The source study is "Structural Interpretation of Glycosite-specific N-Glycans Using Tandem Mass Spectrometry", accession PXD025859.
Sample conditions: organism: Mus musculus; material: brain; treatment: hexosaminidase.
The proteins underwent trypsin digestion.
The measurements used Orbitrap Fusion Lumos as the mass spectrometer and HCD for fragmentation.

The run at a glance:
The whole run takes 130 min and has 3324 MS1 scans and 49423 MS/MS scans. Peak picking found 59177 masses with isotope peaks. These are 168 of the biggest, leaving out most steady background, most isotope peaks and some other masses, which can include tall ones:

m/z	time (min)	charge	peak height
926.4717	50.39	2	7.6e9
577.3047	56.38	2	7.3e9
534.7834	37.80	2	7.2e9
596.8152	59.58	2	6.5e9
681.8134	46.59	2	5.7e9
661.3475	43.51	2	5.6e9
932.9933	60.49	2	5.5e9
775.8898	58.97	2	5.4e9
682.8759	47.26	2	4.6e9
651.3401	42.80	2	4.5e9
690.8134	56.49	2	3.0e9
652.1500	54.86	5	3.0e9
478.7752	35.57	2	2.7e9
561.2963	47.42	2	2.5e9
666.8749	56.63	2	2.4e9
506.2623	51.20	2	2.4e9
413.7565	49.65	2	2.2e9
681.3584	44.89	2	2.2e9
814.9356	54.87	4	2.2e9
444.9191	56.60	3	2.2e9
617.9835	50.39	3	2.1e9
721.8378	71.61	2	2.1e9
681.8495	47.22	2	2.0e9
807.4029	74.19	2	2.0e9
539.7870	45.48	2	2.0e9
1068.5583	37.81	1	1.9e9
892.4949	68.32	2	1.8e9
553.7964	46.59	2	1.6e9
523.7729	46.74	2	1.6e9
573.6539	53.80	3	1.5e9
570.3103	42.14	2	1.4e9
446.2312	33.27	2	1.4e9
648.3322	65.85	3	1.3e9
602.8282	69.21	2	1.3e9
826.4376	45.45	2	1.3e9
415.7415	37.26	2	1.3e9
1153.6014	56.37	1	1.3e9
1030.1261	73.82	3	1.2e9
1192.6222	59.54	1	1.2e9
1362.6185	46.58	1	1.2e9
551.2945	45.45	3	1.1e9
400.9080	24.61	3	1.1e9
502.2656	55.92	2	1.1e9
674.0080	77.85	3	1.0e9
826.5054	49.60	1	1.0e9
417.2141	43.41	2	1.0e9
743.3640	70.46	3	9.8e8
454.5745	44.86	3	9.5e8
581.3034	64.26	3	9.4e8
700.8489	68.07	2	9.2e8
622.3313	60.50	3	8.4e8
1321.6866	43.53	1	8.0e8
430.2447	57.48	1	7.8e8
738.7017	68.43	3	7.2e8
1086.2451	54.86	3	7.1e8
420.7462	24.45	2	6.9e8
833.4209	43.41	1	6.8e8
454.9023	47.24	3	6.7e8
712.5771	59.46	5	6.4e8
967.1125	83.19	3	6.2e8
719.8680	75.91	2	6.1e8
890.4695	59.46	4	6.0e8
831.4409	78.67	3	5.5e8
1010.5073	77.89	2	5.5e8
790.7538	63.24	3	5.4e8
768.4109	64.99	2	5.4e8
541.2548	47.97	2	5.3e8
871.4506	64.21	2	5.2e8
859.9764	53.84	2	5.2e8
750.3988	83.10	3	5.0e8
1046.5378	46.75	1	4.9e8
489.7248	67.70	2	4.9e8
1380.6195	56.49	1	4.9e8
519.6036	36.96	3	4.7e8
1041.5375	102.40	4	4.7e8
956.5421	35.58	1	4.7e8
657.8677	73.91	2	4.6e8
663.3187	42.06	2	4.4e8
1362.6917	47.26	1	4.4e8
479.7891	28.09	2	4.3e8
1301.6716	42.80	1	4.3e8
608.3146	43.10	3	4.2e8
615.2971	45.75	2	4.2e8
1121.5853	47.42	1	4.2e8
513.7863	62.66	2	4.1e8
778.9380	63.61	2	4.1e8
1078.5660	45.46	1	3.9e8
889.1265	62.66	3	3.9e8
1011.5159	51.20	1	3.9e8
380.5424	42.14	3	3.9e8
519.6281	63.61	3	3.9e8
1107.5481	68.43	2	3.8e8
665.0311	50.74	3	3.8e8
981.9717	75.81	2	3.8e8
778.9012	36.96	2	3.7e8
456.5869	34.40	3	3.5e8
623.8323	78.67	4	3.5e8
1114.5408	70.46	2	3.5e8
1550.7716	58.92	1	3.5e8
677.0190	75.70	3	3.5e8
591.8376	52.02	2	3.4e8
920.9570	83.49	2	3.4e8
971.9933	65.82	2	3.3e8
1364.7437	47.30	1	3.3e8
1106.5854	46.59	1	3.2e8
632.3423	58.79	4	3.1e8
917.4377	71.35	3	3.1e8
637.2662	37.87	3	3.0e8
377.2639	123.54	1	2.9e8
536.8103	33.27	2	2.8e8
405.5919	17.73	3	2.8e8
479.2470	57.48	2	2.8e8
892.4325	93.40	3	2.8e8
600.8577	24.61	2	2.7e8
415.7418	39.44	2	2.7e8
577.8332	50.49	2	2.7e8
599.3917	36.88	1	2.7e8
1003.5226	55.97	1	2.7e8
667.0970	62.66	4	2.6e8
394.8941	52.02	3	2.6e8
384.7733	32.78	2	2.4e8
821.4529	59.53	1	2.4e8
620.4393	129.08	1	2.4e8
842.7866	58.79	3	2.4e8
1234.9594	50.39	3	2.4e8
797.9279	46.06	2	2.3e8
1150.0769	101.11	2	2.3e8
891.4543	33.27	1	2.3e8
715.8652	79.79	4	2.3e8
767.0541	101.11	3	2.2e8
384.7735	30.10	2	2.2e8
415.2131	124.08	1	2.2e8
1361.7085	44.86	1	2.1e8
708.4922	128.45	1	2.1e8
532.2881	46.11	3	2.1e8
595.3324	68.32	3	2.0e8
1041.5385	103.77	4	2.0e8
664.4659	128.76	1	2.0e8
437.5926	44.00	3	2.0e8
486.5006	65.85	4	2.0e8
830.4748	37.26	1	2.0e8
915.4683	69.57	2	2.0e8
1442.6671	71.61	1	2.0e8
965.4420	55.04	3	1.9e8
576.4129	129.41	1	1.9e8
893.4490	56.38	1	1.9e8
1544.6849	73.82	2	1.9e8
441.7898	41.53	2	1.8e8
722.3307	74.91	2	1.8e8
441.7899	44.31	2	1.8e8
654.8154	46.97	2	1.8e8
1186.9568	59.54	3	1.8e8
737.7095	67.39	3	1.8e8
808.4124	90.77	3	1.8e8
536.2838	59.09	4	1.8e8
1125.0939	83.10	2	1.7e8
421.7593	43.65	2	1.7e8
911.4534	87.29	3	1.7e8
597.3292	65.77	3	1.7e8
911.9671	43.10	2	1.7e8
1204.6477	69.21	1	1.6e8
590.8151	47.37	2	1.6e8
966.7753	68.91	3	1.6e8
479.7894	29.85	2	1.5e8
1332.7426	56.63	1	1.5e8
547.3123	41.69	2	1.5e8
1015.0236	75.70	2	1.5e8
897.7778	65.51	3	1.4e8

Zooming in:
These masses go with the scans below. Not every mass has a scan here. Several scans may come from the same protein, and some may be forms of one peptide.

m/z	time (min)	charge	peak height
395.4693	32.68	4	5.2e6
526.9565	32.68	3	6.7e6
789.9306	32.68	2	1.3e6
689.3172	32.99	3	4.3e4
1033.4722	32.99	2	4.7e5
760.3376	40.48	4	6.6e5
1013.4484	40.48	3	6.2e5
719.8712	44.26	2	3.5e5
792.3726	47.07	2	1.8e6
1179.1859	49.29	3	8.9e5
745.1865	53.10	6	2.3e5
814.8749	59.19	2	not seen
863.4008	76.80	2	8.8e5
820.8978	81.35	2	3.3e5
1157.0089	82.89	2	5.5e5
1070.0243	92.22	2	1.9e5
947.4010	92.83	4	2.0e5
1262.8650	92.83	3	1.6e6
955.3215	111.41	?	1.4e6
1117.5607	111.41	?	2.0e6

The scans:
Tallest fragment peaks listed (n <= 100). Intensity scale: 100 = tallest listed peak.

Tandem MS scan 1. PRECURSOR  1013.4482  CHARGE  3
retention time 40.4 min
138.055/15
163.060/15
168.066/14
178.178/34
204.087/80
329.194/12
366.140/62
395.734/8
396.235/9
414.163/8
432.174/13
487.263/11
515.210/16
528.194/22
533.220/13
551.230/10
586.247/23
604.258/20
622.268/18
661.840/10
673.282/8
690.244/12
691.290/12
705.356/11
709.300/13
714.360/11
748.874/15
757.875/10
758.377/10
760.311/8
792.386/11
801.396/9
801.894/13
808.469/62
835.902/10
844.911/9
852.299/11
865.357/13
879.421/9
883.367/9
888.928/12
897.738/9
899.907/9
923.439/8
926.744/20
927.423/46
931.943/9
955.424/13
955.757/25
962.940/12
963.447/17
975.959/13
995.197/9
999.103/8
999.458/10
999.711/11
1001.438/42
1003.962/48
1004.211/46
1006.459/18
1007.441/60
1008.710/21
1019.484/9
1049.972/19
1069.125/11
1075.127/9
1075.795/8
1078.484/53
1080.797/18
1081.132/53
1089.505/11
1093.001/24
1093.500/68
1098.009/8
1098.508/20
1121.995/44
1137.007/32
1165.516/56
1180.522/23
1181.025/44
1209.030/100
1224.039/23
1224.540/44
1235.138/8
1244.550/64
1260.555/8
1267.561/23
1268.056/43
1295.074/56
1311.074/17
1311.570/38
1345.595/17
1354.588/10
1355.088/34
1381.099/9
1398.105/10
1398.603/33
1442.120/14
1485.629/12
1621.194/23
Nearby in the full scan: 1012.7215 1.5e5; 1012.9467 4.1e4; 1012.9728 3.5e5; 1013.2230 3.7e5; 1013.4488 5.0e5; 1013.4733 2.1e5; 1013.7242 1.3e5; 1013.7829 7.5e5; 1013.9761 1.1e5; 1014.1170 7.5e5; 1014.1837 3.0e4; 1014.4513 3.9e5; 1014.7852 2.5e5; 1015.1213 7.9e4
Best match: SSSSTTASSSPSTVVHSAHSEAADSTEMGDK
Reliability: highly likely, 90%
Source protein: MAP kinase-activating death domain protein (Madd, Q80U28)
Explained peaks:
1209.03,y24²⁺
1244.55,y25²⁺
1007.44,p-H2O³⁺
1165.52,y23²⁺
1295.07,b27²⁺
1078.48,y21²⁺
1122.00,y22²⁺
955.76,y29³⁺ M+1
1267.56,b14
604.26,b7-H2O
622.27,b7
1345.60,y27²⁺
955.42,y29³⁺
533.22,b6-H2O
709.30,b8
865.36,b10-H2O
432.17,b5-H2O
691.29,b8-H2O
551.23,b6
883.37,b10
899.91,b19²⁺

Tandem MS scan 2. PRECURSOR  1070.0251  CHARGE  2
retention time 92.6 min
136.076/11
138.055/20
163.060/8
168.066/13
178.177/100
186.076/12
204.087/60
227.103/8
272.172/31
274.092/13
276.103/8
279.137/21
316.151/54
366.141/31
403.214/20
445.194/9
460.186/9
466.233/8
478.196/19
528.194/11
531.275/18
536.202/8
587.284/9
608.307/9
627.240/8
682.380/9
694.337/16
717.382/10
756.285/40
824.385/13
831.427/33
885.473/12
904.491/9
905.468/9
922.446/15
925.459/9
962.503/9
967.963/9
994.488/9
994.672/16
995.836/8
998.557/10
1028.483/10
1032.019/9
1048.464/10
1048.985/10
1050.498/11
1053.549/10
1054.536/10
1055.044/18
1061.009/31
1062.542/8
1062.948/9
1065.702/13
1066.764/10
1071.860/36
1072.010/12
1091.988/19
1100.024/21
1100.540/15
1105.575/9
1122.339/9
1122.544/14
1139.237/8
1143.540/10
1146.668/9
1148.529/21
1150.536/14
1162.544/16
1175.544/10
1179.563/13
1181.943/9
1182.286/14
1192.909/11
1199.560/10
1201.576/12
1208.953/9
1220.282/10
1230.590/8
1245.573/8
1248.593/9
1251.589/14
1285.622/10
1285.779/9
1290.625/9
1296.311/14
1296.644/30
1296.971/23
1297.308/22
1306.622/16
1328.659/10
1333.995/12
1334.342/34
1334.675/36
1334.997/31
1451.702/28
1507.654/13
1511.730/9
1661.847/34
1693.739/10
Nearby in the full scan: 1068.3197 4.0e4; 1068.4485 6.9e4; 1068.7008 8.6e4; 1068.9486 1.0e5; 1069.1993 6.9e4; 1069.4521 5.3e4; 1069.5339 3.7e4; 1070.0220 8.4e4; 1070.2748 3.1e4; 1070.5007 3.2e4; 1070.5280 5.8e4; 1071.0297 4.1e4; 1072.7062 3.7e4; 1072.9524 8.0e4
Best match: QDSFPISLEQAVTDAAMTSK
Reliability: highly likely, 90%
Source protein: Microtubule-associated protein 2 (Map2, P20357)
Explained peaks:
1661.85,y16
831.43,y16²⁺
1061.01,p-H2O²⁺
1451.70,y14
478.20,b4
1122.54,y11
1251.59,y12
824.39,y8
1199.56,b11-NH3
994.49,y10
608.31,y6
460.19,b4-H2O
466.23,y4

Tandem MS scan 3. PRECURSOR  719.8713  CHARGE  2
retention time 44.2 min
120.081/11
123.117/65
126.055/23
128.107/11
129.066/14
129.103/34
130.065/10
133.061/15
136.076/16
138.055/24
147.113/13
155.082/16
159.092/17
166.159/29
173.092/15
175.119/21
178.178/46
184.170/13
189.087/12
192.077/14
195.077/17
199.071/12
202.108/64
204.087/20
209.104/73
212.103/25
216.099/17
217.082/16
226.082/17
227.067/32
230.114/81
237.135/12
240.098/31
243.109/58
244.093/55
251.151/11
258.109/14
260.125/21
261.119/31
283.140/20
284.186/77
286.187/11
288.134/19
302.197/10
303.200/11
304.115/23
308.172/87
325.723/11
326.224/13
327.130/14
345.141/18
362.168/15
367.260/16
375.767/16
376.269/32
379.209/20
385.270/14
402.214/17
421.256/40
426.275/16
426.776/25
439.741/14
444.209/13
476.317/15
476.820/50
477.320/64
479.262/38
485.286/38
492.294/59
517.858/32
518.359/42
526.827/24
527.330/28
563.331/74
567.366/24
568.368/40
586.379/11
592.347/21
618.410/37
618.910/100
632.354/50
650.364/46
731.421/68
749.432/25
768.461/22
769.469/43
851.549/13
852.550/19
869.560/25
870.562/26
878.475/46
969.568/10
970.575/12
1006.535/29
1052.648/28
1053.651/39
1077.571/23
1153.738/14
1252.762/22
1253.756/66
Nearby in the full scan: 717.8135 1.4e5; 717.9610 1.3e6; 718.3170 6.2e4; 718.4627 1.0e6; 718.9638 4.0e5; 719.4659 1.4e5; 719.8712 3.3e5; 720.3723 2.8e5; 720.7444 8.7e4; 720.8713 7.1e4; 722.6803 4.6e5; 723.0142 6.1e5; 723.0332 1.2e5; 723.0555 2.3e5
Best match: AHVLAASVEQATQN
Reliability: almost certain, 99%
Source protein: Catenin alpha-2 (Ctnna2, Q61301)
Explained peaks:
308.17,b3
230.11,internal AAS
563.33,b6
209.10,b2
731.42,b8-H2O
492.29,b5
243.11,y2-H2O
244.09,y2-NH3
632.35,b7-H2O
650.36,b7
878.48,b9
421.26,b4
261.12,y2
1006.54,b10
749.43,b8
212.10,internal AAS-H2O
1077.57,b11
345.14,y3-NH3
133.06,y1
362.17,y3
439.74,b9²⁺
444.21,internal SVEQ

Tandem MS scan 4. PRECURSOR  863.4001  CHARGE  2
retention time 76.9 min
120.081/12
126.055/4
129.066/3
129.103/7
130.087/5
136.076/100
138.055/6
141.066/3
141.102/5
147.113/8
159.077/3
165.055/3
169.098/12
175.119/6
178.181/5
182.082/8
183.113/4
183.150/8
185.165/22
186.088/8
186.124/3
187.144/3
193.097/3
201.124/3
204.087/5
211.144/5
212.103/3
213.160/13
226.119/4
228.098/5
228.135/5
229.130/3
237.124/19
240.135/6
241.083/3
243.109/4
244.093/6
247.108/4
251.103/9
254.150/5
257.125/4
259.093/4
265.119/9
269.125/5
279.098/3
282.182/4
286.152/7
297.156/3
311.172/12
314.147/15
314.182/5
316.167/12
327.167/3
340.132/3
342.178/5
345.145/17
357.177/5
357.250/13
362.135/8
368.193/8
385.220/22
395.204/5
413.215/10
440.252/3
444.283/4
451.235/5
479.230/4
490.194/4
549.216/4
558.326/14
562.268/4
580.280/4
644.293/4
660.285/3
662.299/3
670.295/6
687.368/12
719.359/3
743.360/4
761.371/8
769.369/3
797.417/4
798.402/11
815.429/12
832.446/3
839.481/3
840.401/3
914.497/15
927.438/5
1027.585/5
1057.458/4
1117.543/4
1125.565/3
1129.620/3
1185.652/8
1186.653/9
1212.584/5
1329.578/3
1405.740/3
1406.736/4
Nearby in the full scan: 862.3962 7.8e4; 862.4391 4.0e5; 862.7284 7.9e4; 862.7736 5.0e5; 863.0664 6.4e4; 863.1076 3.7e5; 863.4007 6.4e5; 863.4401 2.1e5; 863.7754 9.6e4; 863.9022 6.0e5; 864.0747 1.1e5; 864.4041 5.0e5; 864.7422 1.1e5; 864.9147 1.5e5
Best match: IVSSASTDLQDYTYY
Reliability: highly likely, 85%
Could also be: something unlisted, less likely, 15%
Source protein: AP-2 complex subunit alpha-1 (Ap2a1, P17426)
Explained peaks:
136.08,imm. Y
185.17,a2
345.15,y2
213.16,b2
182.08,y1
761.37,b8
357.18,internal DLQ
1117.54,b11
282.18,b3-H2O
743.36,b8-H2O
440.25,b5-H2O

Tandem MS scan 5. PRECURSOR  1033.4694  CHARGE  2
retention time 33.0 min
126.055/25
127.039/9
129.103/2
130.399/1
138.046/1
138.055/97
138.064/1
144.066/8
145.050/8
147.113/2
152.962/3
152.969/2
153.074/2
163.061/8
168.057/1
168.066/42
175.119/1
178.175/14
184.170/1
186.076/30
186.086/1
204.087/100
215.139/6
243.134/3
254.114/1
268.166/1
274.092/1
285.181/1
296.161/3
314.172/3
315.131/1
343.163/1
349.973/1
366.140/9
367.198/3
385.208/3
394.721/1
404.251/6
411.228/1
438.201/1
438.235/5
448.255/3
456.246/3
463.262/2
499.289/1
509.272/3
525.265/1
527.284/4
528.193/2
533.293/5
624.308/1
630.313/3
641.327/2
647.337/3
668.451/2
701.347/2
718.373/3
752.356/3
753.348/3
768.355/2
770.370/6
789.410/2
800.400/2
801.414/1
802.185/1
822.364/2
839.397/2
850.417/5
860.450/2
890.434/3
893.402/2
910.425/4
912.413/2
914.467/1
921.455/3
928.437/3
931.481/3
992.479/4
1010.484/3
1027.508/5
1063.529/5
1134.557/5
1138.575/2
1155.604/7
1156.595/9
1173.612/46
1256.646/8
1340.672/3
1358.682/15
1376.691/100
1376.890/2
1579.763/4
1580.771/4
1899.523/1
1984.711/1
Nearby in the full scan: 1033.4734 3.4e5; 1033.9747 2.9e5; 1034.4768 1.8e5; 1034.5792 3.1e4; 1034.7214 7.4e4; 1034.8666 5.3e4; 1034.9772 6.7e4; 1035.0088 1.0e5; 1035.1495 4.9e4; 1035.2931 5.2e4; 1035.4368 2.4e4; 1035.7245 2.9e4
Best match: ELAAAAN(+892.32)ESAVK
Reliability: highly likely, 90%
Source protein: Laminin subunit alpha-1 (Lama1, P19137)
Explained peaks:
204.09,HexNAc oxonium
1376.69,Y1
138.06,HexNAc fragment oxonium
1173.61,Y0
168.07,HexNAc-2H2O oxonium
186.08,HexNAc-H2O oxonium
366.14,HexHexNAc oxonium
144.07,HexNAc fragment oxonium
404.25,y4
770.37,b8
215.14,a2
533.29,y5
438.24,b5-H2O
1027.51,b11
910.43,b10-H2O
1580.77,Y2 M+1
1579.76,Y2
527.28,b6
647.34,y6
296.16,b3-H2O
752.36,b8-H2O
753.35,b8-NH3
456.25,b5
314.17,b3
509.27,b6-H2O
243.13,b2
367.20,b4-H2O
630.31,y6-NH3
1010.48,b11-NH3
385.21,b4
931.48,y10
928.44,b10
718.37,y7
789.41,y8
839.40,b9-H2O
860.45,y9
528.19,Hex2HexNAc oxonium
129.10,y1-H2O
147.11,y1
641.33,b7
701.35,y7-NH3
186.09,internal AN
499.29,a6
914.47,y10-NH3
315.13,internal ANE

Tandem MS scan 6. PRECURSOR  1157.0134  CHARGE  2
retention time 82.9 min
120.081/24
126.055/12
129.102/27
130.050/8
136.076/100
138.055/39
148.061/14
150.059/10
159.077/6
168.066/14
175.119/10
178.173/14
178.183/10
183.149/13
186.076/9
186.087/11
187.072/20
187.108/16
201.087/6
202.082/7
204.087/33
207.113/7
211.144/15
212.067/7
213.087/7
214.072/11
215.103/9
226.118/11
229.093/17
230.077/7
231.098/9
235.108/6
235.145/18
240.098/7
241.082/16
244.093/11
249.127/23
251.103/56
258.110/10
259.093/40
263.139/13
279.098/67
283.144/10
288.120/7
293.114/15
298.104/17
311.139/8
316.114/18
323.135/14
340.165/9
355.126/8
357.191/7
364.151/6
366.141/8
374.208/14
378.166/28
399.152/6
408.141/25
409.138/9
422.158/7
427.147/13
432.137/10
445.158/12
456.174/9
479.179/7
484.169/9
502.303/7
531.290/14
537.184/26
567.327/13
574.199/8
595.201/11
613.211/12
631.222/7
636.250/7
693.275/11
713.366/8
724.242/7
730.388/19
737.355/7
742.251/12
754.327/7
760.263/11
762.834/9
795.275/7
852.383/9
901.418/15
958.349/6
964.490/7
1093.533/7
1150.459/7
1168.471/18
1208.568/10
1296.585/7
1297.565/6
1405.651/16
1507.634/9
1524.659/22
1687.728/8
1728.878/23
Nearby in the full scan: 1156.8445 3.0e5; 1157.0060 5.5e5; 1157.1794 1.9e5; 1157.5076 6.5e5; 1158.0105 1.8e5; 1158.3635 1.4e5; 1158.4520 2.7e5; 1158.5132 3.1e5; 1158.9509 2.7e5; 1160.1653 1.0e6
Best match: NNKPLYSFEDNSDYVYDVM
Reliability: almost certain, 99%
Source protein: Cytoplasmic dynein 1 intermediate chain 2 (Dync1i2, O88487)
Explained peaks:
136.08,imm. Y
378.17,internal DYV
120.08,imm. F
249.13,y2
1524.66,b13
730.39,b6
229.09,b2
374.21,internal PLY
567.33,b5
1208.57,b10
432.14,internal DNSD
150.06,y1
340.17,b3-NH3
762.83,b13²⁺
1507.63,b13-NH3
713.37,b6-NH3
1687.73,b14
212.07,b2-NH3
357.19,b3
964.49,b8
754.33,b13-NH3²⁺
1093.53,b9
479.18,internal SFED
737.36,internal PLYSFE
502.30,internal KPLY
364.15,y3

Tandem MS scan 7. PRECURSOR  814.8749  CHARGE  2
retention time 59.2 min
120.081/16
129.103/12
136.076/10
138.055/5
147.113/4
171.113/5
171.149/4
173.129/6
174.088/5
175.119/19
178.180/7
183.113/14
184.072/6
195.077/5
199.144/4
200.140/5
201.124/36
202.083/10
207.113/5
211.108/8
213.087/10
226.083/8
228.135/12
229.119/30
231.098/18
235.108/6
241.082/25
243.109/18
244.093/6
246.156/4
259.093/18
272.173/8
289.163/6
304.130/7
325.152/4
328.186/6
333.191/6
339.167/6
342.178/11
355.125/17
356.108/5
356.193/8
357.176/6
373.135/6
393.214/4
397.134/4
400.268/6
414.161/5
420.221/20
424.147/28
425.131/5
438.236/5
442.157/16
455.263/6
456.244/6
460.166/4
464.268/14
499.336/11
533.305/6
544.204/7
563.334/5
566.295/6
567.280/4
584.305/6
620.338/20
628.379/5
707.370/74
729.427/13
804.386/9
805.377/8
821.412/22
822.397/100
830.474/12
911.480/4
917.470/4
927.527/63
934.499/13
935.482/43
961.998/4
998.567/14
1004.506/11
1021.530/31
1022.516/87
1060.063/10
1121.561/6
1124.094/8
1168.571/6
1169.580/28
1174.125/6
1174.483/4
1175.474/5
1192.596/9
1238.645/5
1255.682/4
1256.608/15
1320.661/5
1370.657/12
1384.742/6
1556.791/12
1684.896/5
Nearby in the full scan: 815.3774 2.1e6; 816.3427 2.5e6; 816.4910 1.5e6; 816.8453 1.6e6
Best match: EENSFSLN(+0.98)SSISSAR
Reliability: almost certain, 98%
Source protein: Microtubule-associated protein 2 (Map2, P20357)
Explained peaks:
822.40,y8
1022.52,y10
707.37,y7
935.48,y9
201.12,internal SL
229.12,internal LN(+0.98)
1169.58,y11
241.08,b2-H2O
420.22,y4
620.34,y6
175.12,y1
231.10,a2
259.09,b2
355.13,b3-H2O
442.16,b4-H2O
120.08,imm. F
1256.61,y12
183.11,internal SL-H2O
1370.66,y13
1004.51,y10-H2O
202.08,internal NS
804.39,y8-H2O
226.08,internal EN-H2O
805.38,y8-NH3
184.07,internal NS-H2O
244.09,internal EN
235.11,internal SF
173.13,internal SL-CO
333.19,y3
533.31,y5
373.14,b3
356.11,b3-NH3
207.11,internal SF-CO
174.09,internal NS-CO
460.17,b4
246.16,y2
917.47,y9-H2O

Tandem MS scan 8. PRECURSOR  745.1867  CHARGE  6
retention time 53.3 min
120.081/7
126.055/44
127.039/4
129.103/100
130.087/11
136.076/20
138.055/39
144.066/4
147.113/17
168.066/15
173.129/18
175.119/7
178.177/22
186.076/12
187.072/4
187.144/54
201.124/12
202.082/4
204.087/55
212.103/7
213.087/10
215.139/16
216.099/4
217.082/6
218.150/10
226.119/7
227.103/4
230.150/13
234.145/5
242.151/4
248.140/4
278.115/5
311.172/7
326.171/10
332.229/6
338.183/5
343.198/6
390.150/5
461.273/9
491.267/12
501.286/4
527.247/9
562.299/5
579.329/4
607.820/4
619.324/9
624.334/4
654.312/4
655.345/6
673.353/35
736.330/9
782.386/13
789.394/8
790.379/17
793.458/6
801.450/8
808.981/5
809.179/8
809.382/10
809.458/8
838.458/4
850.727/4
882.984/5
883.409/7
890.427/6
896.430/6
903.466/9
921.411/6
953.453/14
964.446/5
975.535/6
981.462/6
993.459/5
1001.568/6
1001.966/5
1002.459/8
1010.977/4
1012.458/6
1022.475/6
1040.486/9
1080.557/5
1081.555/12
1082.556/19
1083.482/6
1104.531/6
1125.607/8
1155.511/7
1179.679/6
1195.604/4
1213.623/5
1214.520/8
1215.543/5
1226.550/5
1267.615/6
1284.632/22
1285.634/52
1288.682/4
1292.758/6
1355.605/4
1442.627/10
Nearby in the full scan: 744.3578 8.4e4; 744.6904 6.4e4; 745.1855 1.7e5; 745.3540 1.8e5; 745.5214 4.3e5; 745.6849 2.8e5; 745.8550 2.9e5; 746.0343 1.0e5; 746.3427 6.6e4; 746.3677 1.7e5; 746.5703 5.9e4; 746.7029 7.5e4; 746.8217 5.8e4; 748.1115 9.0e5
Best match: VTKPDLVHQEAVDKEES(+79.97)YESSGEHESLTMESLKPDEGKK
Reliability: less likely, 15%
Could also be: VTKPDLVHQEAVDKEESY(+79.97)ESSGEHESLTMESLKPDEGKK, less likely, 15%; VTKPDLVHQEAVDKEESYES(+79.97)SGEHESLTMESLKPDEGKK, less likely, 5%; something unlisted, more likely than not, 65%
Too few site-determining ions to place the modification firmly.
Source protein: Microtubule-associated protein 2 (Map2, P20357), if the peptide is right
Explained peaks, assuming the first:
129.10,y1-H2O
673.35,y6
136.08,imm. Y
173.13,a2
147.11,y1
201.12,b2
130.09,y1-NH3
461.27,y4
801.45,y7
1001.57,y9
655.35,y6-H2O
1083.48,y28³⁺
332.23,y3
1226.55,b21²⁺
993.46,b17²⁺
501.29,y9²⁺

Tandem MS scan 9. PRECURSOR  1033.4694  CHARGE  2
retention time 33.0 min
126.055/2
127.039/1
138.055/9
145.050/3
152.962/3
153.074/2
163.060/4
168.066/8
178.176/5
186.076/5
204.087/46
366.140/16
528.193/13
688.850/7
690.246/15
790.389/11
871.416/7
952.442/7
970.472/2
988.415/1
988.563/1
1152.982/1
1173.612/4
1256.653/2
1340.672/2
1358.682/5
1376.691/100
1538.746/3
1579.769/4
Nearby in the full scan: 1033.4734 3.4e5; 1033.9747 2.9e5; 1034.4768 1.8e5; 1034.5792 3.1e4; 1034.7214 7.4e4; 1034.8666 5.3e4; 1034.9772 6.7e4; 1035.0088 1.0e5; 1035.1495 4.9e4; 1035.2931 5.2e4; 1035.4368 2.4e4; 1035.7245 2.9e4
Best match: no peptide assigned

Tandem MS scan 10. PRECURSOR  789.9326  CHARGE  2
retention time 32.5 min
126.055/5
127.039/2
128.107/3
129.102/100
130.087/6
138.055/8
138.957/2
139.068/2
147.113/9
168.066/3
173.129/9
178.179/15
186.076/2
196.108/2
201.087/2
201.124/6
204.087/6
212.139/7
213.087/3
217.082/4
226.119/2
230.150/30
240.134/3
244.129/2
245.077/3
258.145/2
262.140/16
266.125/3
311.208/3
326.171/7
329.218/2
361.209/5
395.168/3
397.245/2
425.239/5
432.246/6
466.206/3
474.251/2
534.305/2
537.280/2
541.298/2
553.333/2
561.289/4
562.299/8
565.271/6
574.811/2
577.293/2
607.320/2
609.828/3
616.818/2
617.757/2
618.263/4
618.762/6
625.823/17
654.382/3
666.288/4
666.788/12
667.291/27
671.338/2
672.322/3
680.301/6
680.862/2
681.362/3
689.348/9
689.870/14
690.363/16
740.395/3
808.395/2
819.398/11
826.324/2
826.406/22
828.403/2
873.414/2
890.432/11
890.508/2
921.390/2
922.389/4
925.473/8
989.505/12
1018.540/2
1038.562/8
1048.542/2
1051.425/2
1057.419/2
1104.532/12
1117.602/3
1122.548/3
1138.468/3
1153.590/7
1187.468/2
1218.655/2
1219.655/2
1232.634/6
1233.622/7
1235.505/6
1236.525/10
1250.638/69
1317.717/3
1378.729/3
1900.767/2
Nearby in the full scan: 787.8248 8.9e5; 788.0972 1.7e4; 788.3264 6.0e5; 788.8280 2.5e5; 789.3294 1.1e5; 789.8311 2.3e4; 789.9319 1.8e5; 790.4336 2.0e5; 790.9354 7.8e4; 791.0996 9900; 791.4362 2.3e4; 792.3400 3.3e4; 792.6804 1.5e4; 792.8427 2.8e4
Best match: VTKPDLVHQEAVDK
Reliability: almost certain, 99%
Source protein: Microtubule-associated protein 2 (Map2, P20357)
Explained peaks:
129.10,y1-H2O
1250.64,y11
826.41,y7
625.82,y11²⁺
262.14,y2
690.36,internal PDLVHQ
689.87,y12²⁺
147.11,y1
173.13,a2
689.35,y6
562.30,internal PDLVH
1038.56,y9
925.47,y8
1233.62,y11-NH3
326.17,internal PDL
1153.59,y10
432.25,y4
201.12,b2
1232.63,y11-H2O
130.09,y1-NH3
361.21,y3
425.24,internal PDLV
561.29,y5
395.17,internal HQE
311.21,b3-H2O
672.32,y6-NH3
466.21,internal HQEA
681.36,y12-NH3²⁺
654.38,b6
1378.73,y12
609.83,b11²⁺
740.40,y13²⁺
1317.72,b12
244.13,y2-H2O
808.40,y7-H2O
671.34,y6-H2O
1219.66,b11 M+1
616.82,y11-H2O²⁺
577.29,y10²⁺
541.30,b5
890.51,b8
329.22,b3
680.86,y12-H2O²⁺
1218.66,b11

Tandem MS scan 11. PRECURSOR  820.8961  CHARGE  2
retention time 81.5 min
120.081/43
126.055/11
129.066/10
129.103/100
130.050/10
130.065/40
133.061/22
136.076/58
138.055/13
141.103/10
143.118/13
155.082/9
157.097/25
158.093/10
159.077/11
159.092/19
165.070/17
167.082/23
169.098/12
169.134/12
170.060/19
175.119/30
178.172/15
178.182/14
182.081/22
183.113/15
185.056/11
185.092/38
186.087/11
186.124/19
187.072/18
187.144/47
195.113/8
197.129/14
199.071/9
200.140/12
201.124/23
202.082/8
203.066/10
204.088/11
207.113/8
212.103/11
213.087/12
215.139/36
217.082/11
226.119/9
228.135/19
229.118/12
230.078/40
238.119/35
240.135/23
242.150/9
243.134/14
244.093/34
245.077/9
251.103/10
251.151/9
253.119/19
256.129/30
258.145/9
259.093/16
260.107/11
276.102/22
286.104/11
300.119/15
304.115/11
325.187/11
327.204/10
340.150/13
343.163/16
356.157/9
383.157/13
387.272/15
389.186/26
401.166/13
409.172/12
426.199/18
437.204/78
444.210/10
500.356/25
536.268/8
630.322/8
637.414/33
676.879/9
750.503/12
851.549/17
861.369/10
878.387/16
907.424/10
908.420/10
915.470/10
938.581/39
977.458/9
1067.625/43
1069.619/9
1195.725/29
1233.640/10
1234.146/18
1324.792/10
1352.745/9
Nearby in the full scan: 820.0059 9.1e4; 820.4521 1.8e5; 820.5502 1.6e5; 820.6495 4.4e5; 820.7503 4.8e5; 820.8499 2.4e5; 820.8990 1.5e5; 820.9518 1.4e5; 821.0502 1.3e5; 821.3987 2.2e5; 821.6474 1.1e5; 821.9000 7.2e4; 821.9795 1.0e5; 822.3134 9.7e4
Best match: NASTFEEVVQVPSAY
Reliability: highly likely, 95%
Source protein: Src substrate cortactin (Cttn, Q60598)
Explained peaks:
437.20,y4
136.08,imm. Y
120.08,imm. F
182.08,y1
253.12,y2
878.39,b8
340.15,y3
186.09,b2
158.09,a2
861.37,b8-NH3
977.46,b9
356.16,b4-H2O
536.27,y5

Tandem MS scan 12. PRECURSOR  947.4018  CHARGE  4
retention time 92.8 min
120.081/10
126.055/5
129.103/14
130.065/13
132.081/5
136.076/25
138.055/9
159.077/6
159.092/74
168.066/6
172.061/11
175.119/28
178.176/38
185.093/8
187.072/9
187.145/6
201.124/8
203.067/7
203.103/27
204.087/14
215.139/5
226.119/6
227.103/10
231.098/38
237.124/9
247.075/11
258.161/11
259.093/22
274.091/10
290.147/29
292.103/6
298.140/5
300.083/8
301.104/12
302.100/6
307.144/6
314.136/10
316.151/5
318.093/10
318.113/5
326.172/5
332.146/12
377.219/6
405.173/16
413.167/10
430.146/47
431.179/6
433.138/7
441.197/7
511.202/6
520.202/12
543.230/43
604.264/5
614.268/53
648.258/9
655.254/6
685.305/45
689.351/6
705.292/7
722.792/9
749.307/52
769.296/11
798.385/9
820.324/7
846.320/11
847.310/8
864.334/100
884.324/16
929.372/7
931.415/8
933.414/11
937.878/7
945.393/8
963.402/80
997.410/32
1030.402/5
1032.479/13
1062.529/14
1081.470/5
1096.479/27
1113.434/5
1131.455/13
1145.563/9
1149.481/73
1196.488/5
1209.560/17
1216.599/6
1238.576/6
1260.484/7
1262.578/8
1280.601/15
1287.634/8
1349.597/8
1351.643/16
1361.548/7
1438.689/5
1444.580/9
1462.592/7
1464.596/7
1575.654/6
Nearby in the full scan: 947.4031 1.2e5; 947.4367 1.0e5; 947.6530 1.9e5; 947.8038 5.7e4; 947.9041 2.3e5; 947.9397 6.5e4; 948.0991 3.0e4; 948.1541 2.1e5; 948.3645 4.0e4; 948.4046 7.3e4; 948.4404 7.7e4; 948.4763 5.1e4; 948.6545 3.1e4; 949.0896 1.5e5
Best match: TETYDDYKDETTIDDSIMDADSLWVDTQDDDR
Reliability: almost certain, 99%
Source protein: Microtubule-associated protein 2 (Map2, P20357)
Explained peaks:
864.33,y7
963.40,y8
159.09,imm. W
1149.48,y9
749.31,y6
231.10,b2
290.15,y2
175.12,y1
203.10,a2
136.08,imm. Y
405.17,y3
1131.46,b9
332.15,b3
520.20,y4
846.32,y7-H2O
247.08,internal MD
318.09,internal DDS
314.14,b3-H2O
648.26,y5
187.07,internal DA
1444.58,b12-H2O
722.79,b12-H2O²⁺
300.08,internal DDS-H2O
1349.60,y11
945.39,y8-H2O
201.12,internal SI
1262.58,y10
847.31,y7-NH3
433.14,internal MDAD
203.07,internal DS
1462.59,b12
1260.48,b10
1361.55,b11
937.88,b16-H2O²⁺
159.08,internal DA-CO
431.18,internal IDDS
187.15,internal TI-CO
302.10,internal DAD
298.14,internal DSI-H2O
215.14,internal TI
1113.43,b9-H2O
316.15,internal DSI
318.11,internal MDA

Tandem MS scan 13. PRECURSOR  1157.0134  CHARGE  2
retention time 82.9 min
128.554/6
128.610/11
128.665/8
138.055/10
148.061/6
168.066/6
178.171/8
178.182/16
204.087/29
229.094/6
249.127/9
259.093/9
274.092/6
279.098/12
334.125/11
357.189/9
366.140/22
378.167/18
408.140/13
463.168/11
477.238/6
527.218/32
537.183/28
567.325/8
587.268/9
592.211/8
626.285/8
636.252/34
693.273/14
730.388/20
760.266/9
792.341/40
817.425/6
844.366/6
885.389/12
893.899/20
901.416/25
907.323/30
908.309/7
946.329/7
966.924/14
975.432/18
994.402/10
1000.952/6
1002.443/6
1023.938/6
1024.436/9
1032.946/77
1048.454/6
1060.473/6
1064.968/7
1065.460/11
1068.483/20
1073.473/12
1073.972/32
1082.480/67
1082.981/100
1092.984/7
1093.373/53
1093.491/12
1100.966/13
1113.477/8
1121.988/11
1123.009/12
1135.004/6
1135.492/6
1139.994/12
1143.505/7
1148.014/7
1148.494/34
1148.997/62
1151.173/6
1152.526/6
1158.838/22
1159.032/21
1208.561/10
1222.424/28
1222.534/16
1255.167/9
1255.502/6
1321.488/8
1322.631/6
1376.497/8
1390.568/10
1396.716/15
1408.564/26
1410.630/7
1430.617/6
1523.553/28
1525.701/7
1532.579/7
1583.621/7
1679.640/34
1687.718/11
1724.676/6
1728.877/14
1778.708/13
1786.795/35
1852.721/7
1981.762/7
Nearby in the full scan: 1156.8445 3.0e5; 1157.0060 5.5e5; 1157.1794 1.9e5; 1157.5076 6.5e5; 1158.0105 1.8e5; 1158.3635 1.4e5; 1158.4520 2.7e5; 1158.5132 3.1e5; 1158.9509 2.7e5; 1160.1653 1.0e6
Same precursor as scan 6 and at about the same time. Shared peaks include scan 6's b2, b3, b5, b6, b10, b14 and y2.
Best match: NNKPLYSFEDNSDYVYDVM
Reliability: almost certain, 99%
Source protein: Cytoplasmic dynein 1 intermediate chain 2 (Dync1i2, O88487)
Explained peaks:
1082.98,b18²⁺ M+1
1032.95,b17²⁺
1082.48,b18²⁺
1149.00,p-NH3²⁺ M+1
1786.80,b15
1148.49,p-NH3²⁺
1073.97,b18-NH3²⁺
527.22,y4
893.90,b15²⁺
730.39,b6
378.17,internal DYV
975.43,b16²⁺
966.92,b16-NH3²⁺
1073.47,b18-H2O²⁺
885.39,b15-NH3²⁺
1687.72,b14
1208.56,b10
357.19,b3
249.13,y2
1024.44,b17-NH3²⁺
626.29,y5
567.33,b5
1583.62,y13
817.43,b7
1023.94,b17-H2O²⁺
844.37,b14²⁺
229.09,b2
477.24,internal VYDV

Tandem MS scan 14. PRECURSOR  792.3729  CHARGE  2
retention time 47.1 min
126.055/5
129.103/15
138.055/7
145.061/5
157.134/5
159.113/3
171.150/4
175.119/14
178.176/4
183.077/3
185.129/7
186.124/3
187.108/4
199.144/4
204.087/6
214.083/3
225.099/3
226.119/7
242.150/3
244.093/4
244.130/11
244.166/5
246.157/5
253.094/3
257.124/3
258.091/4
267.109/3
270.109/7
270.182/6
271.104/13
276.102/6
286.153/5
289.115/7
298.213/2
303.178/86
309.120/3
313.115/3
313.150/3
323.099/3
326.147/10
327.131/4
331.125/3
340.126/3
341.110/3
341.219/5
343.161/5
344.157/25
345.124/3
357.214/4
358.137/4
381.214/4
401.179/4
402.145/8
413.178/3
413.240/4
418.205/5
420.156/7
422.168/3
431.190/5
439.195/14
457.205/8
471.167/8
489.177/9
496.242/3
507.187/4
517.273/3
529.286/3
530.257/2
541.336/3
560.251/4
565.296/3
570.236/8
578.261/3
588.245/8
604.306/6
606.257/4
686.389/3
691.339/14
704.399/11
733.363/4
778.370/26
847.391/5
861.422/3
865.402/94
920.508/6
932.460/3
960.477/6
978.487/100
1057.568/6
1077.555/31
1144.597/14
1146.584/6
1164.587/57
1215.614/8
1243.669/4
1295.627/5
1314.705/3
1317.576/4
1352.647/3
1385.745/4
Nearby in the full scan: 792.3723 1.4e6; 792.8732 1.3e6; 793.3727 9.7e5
Best match: SGSGMSVISSSSVDQR
Reliability: almost certain, 99%
Source protein: Intersectin-1 (Itsn1, Q9Z0R4)
Explained peaks:
978.49,y9
865.40,y8
303.18,y2
1164.59,y11
1077.56,y10
778.37,y7
691.34,y6
175.12,y1
271.10,b4-H2O
489.18,b6-H2O
588.25,b7-H2O
402.15,b5-H2O
289.12,b4
420.16,b5
604.31,y5
960.48,y9-H2O
1146.58,y11-H2O
276.10,internal SGM
847.39,y8-H2O
418.21,y3
343.16,internal VDQ
145.06,b2
286.15,y2-NH3
1295.63,y12
258.09,internal SGM-H2O
401.18,y3-NH3
606.26,b7
507.19,b6
244.09,internal DQ
187.11,internal SV
214.08,b3-H2O
1352.65,y13
578.26,a7
517.27,y4
159.11,internal SV-CO

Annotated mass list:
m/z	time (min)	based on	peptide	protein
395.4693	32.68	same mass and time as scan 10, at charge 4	VTKPDLVHQEAVDK	Map2
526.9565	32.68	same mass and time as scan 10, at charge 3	VTKPDLVHQEAVDK	Map2
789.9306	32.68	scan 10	VTKPDLVHQEAVDK	Map2
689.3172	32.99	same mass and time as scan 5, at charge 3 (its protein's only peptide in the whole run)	ELAAAAN(+892.32)ESAVK	Lama1 (rests on one peptide)
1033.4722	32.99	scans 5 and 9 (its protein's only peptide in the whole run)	ELAAAAN(+892.32)ESAVK	Lama1 (rests on one peptide)
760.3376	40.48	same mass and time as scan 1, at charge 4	SSSSTTASSSPSTVVHSAHSEAADSTEMGDK	Madd
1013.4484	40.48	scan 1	SSSSTTASSSPSTVVHSAHSEAADSTEMGDK	Madd
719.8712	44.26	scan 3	AHVLAASVEQATQN	Ctnna2
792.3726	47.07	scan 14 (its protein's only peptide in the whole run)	SGSGMSVISSSSVDQR	Itsn1 (rests on one peptide)
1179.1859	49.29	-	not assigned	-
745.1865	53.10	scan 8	VTKPDLVHQEAVDKEES(+79.97)YESSGEHESLTMESLKPDEGKK (only a guess)	Map2, if the peptide is right
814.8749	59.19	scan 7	EENSFSLN(+0.98)SSISSAR	Map2
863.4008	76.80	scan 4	IVSSASTDLQDYTYY	Ap2a1
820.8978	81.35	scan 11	NASTFEEVVQVPSAY	Cttn
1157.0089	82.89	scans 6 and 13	NNKPLYSFEDNSDYVYDVM	Dync1i2
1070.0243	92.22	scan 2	QDSFPISLEQAVTDAAMTSK	Map2
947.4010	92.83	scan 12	TETYDDYKDETTIDDSIMDADSLWVDTQDDDR	Map2
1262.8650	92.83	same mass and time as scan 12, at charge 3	TETYDDYKDETTIDDSIMDADSLWVDTQDDDR	Map2
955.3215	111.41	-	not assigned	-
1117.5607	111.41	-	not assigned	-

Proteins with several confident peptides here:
- Scans 2, 7, 10 and 12: 4 peptides of Microtubule-associated protein 2 (Map2, P20357). These scans cover residues 494-513, 1120-1133, 1371-1402 and 1564-1578 of its 1828 residues. Scan 8 may belong here too.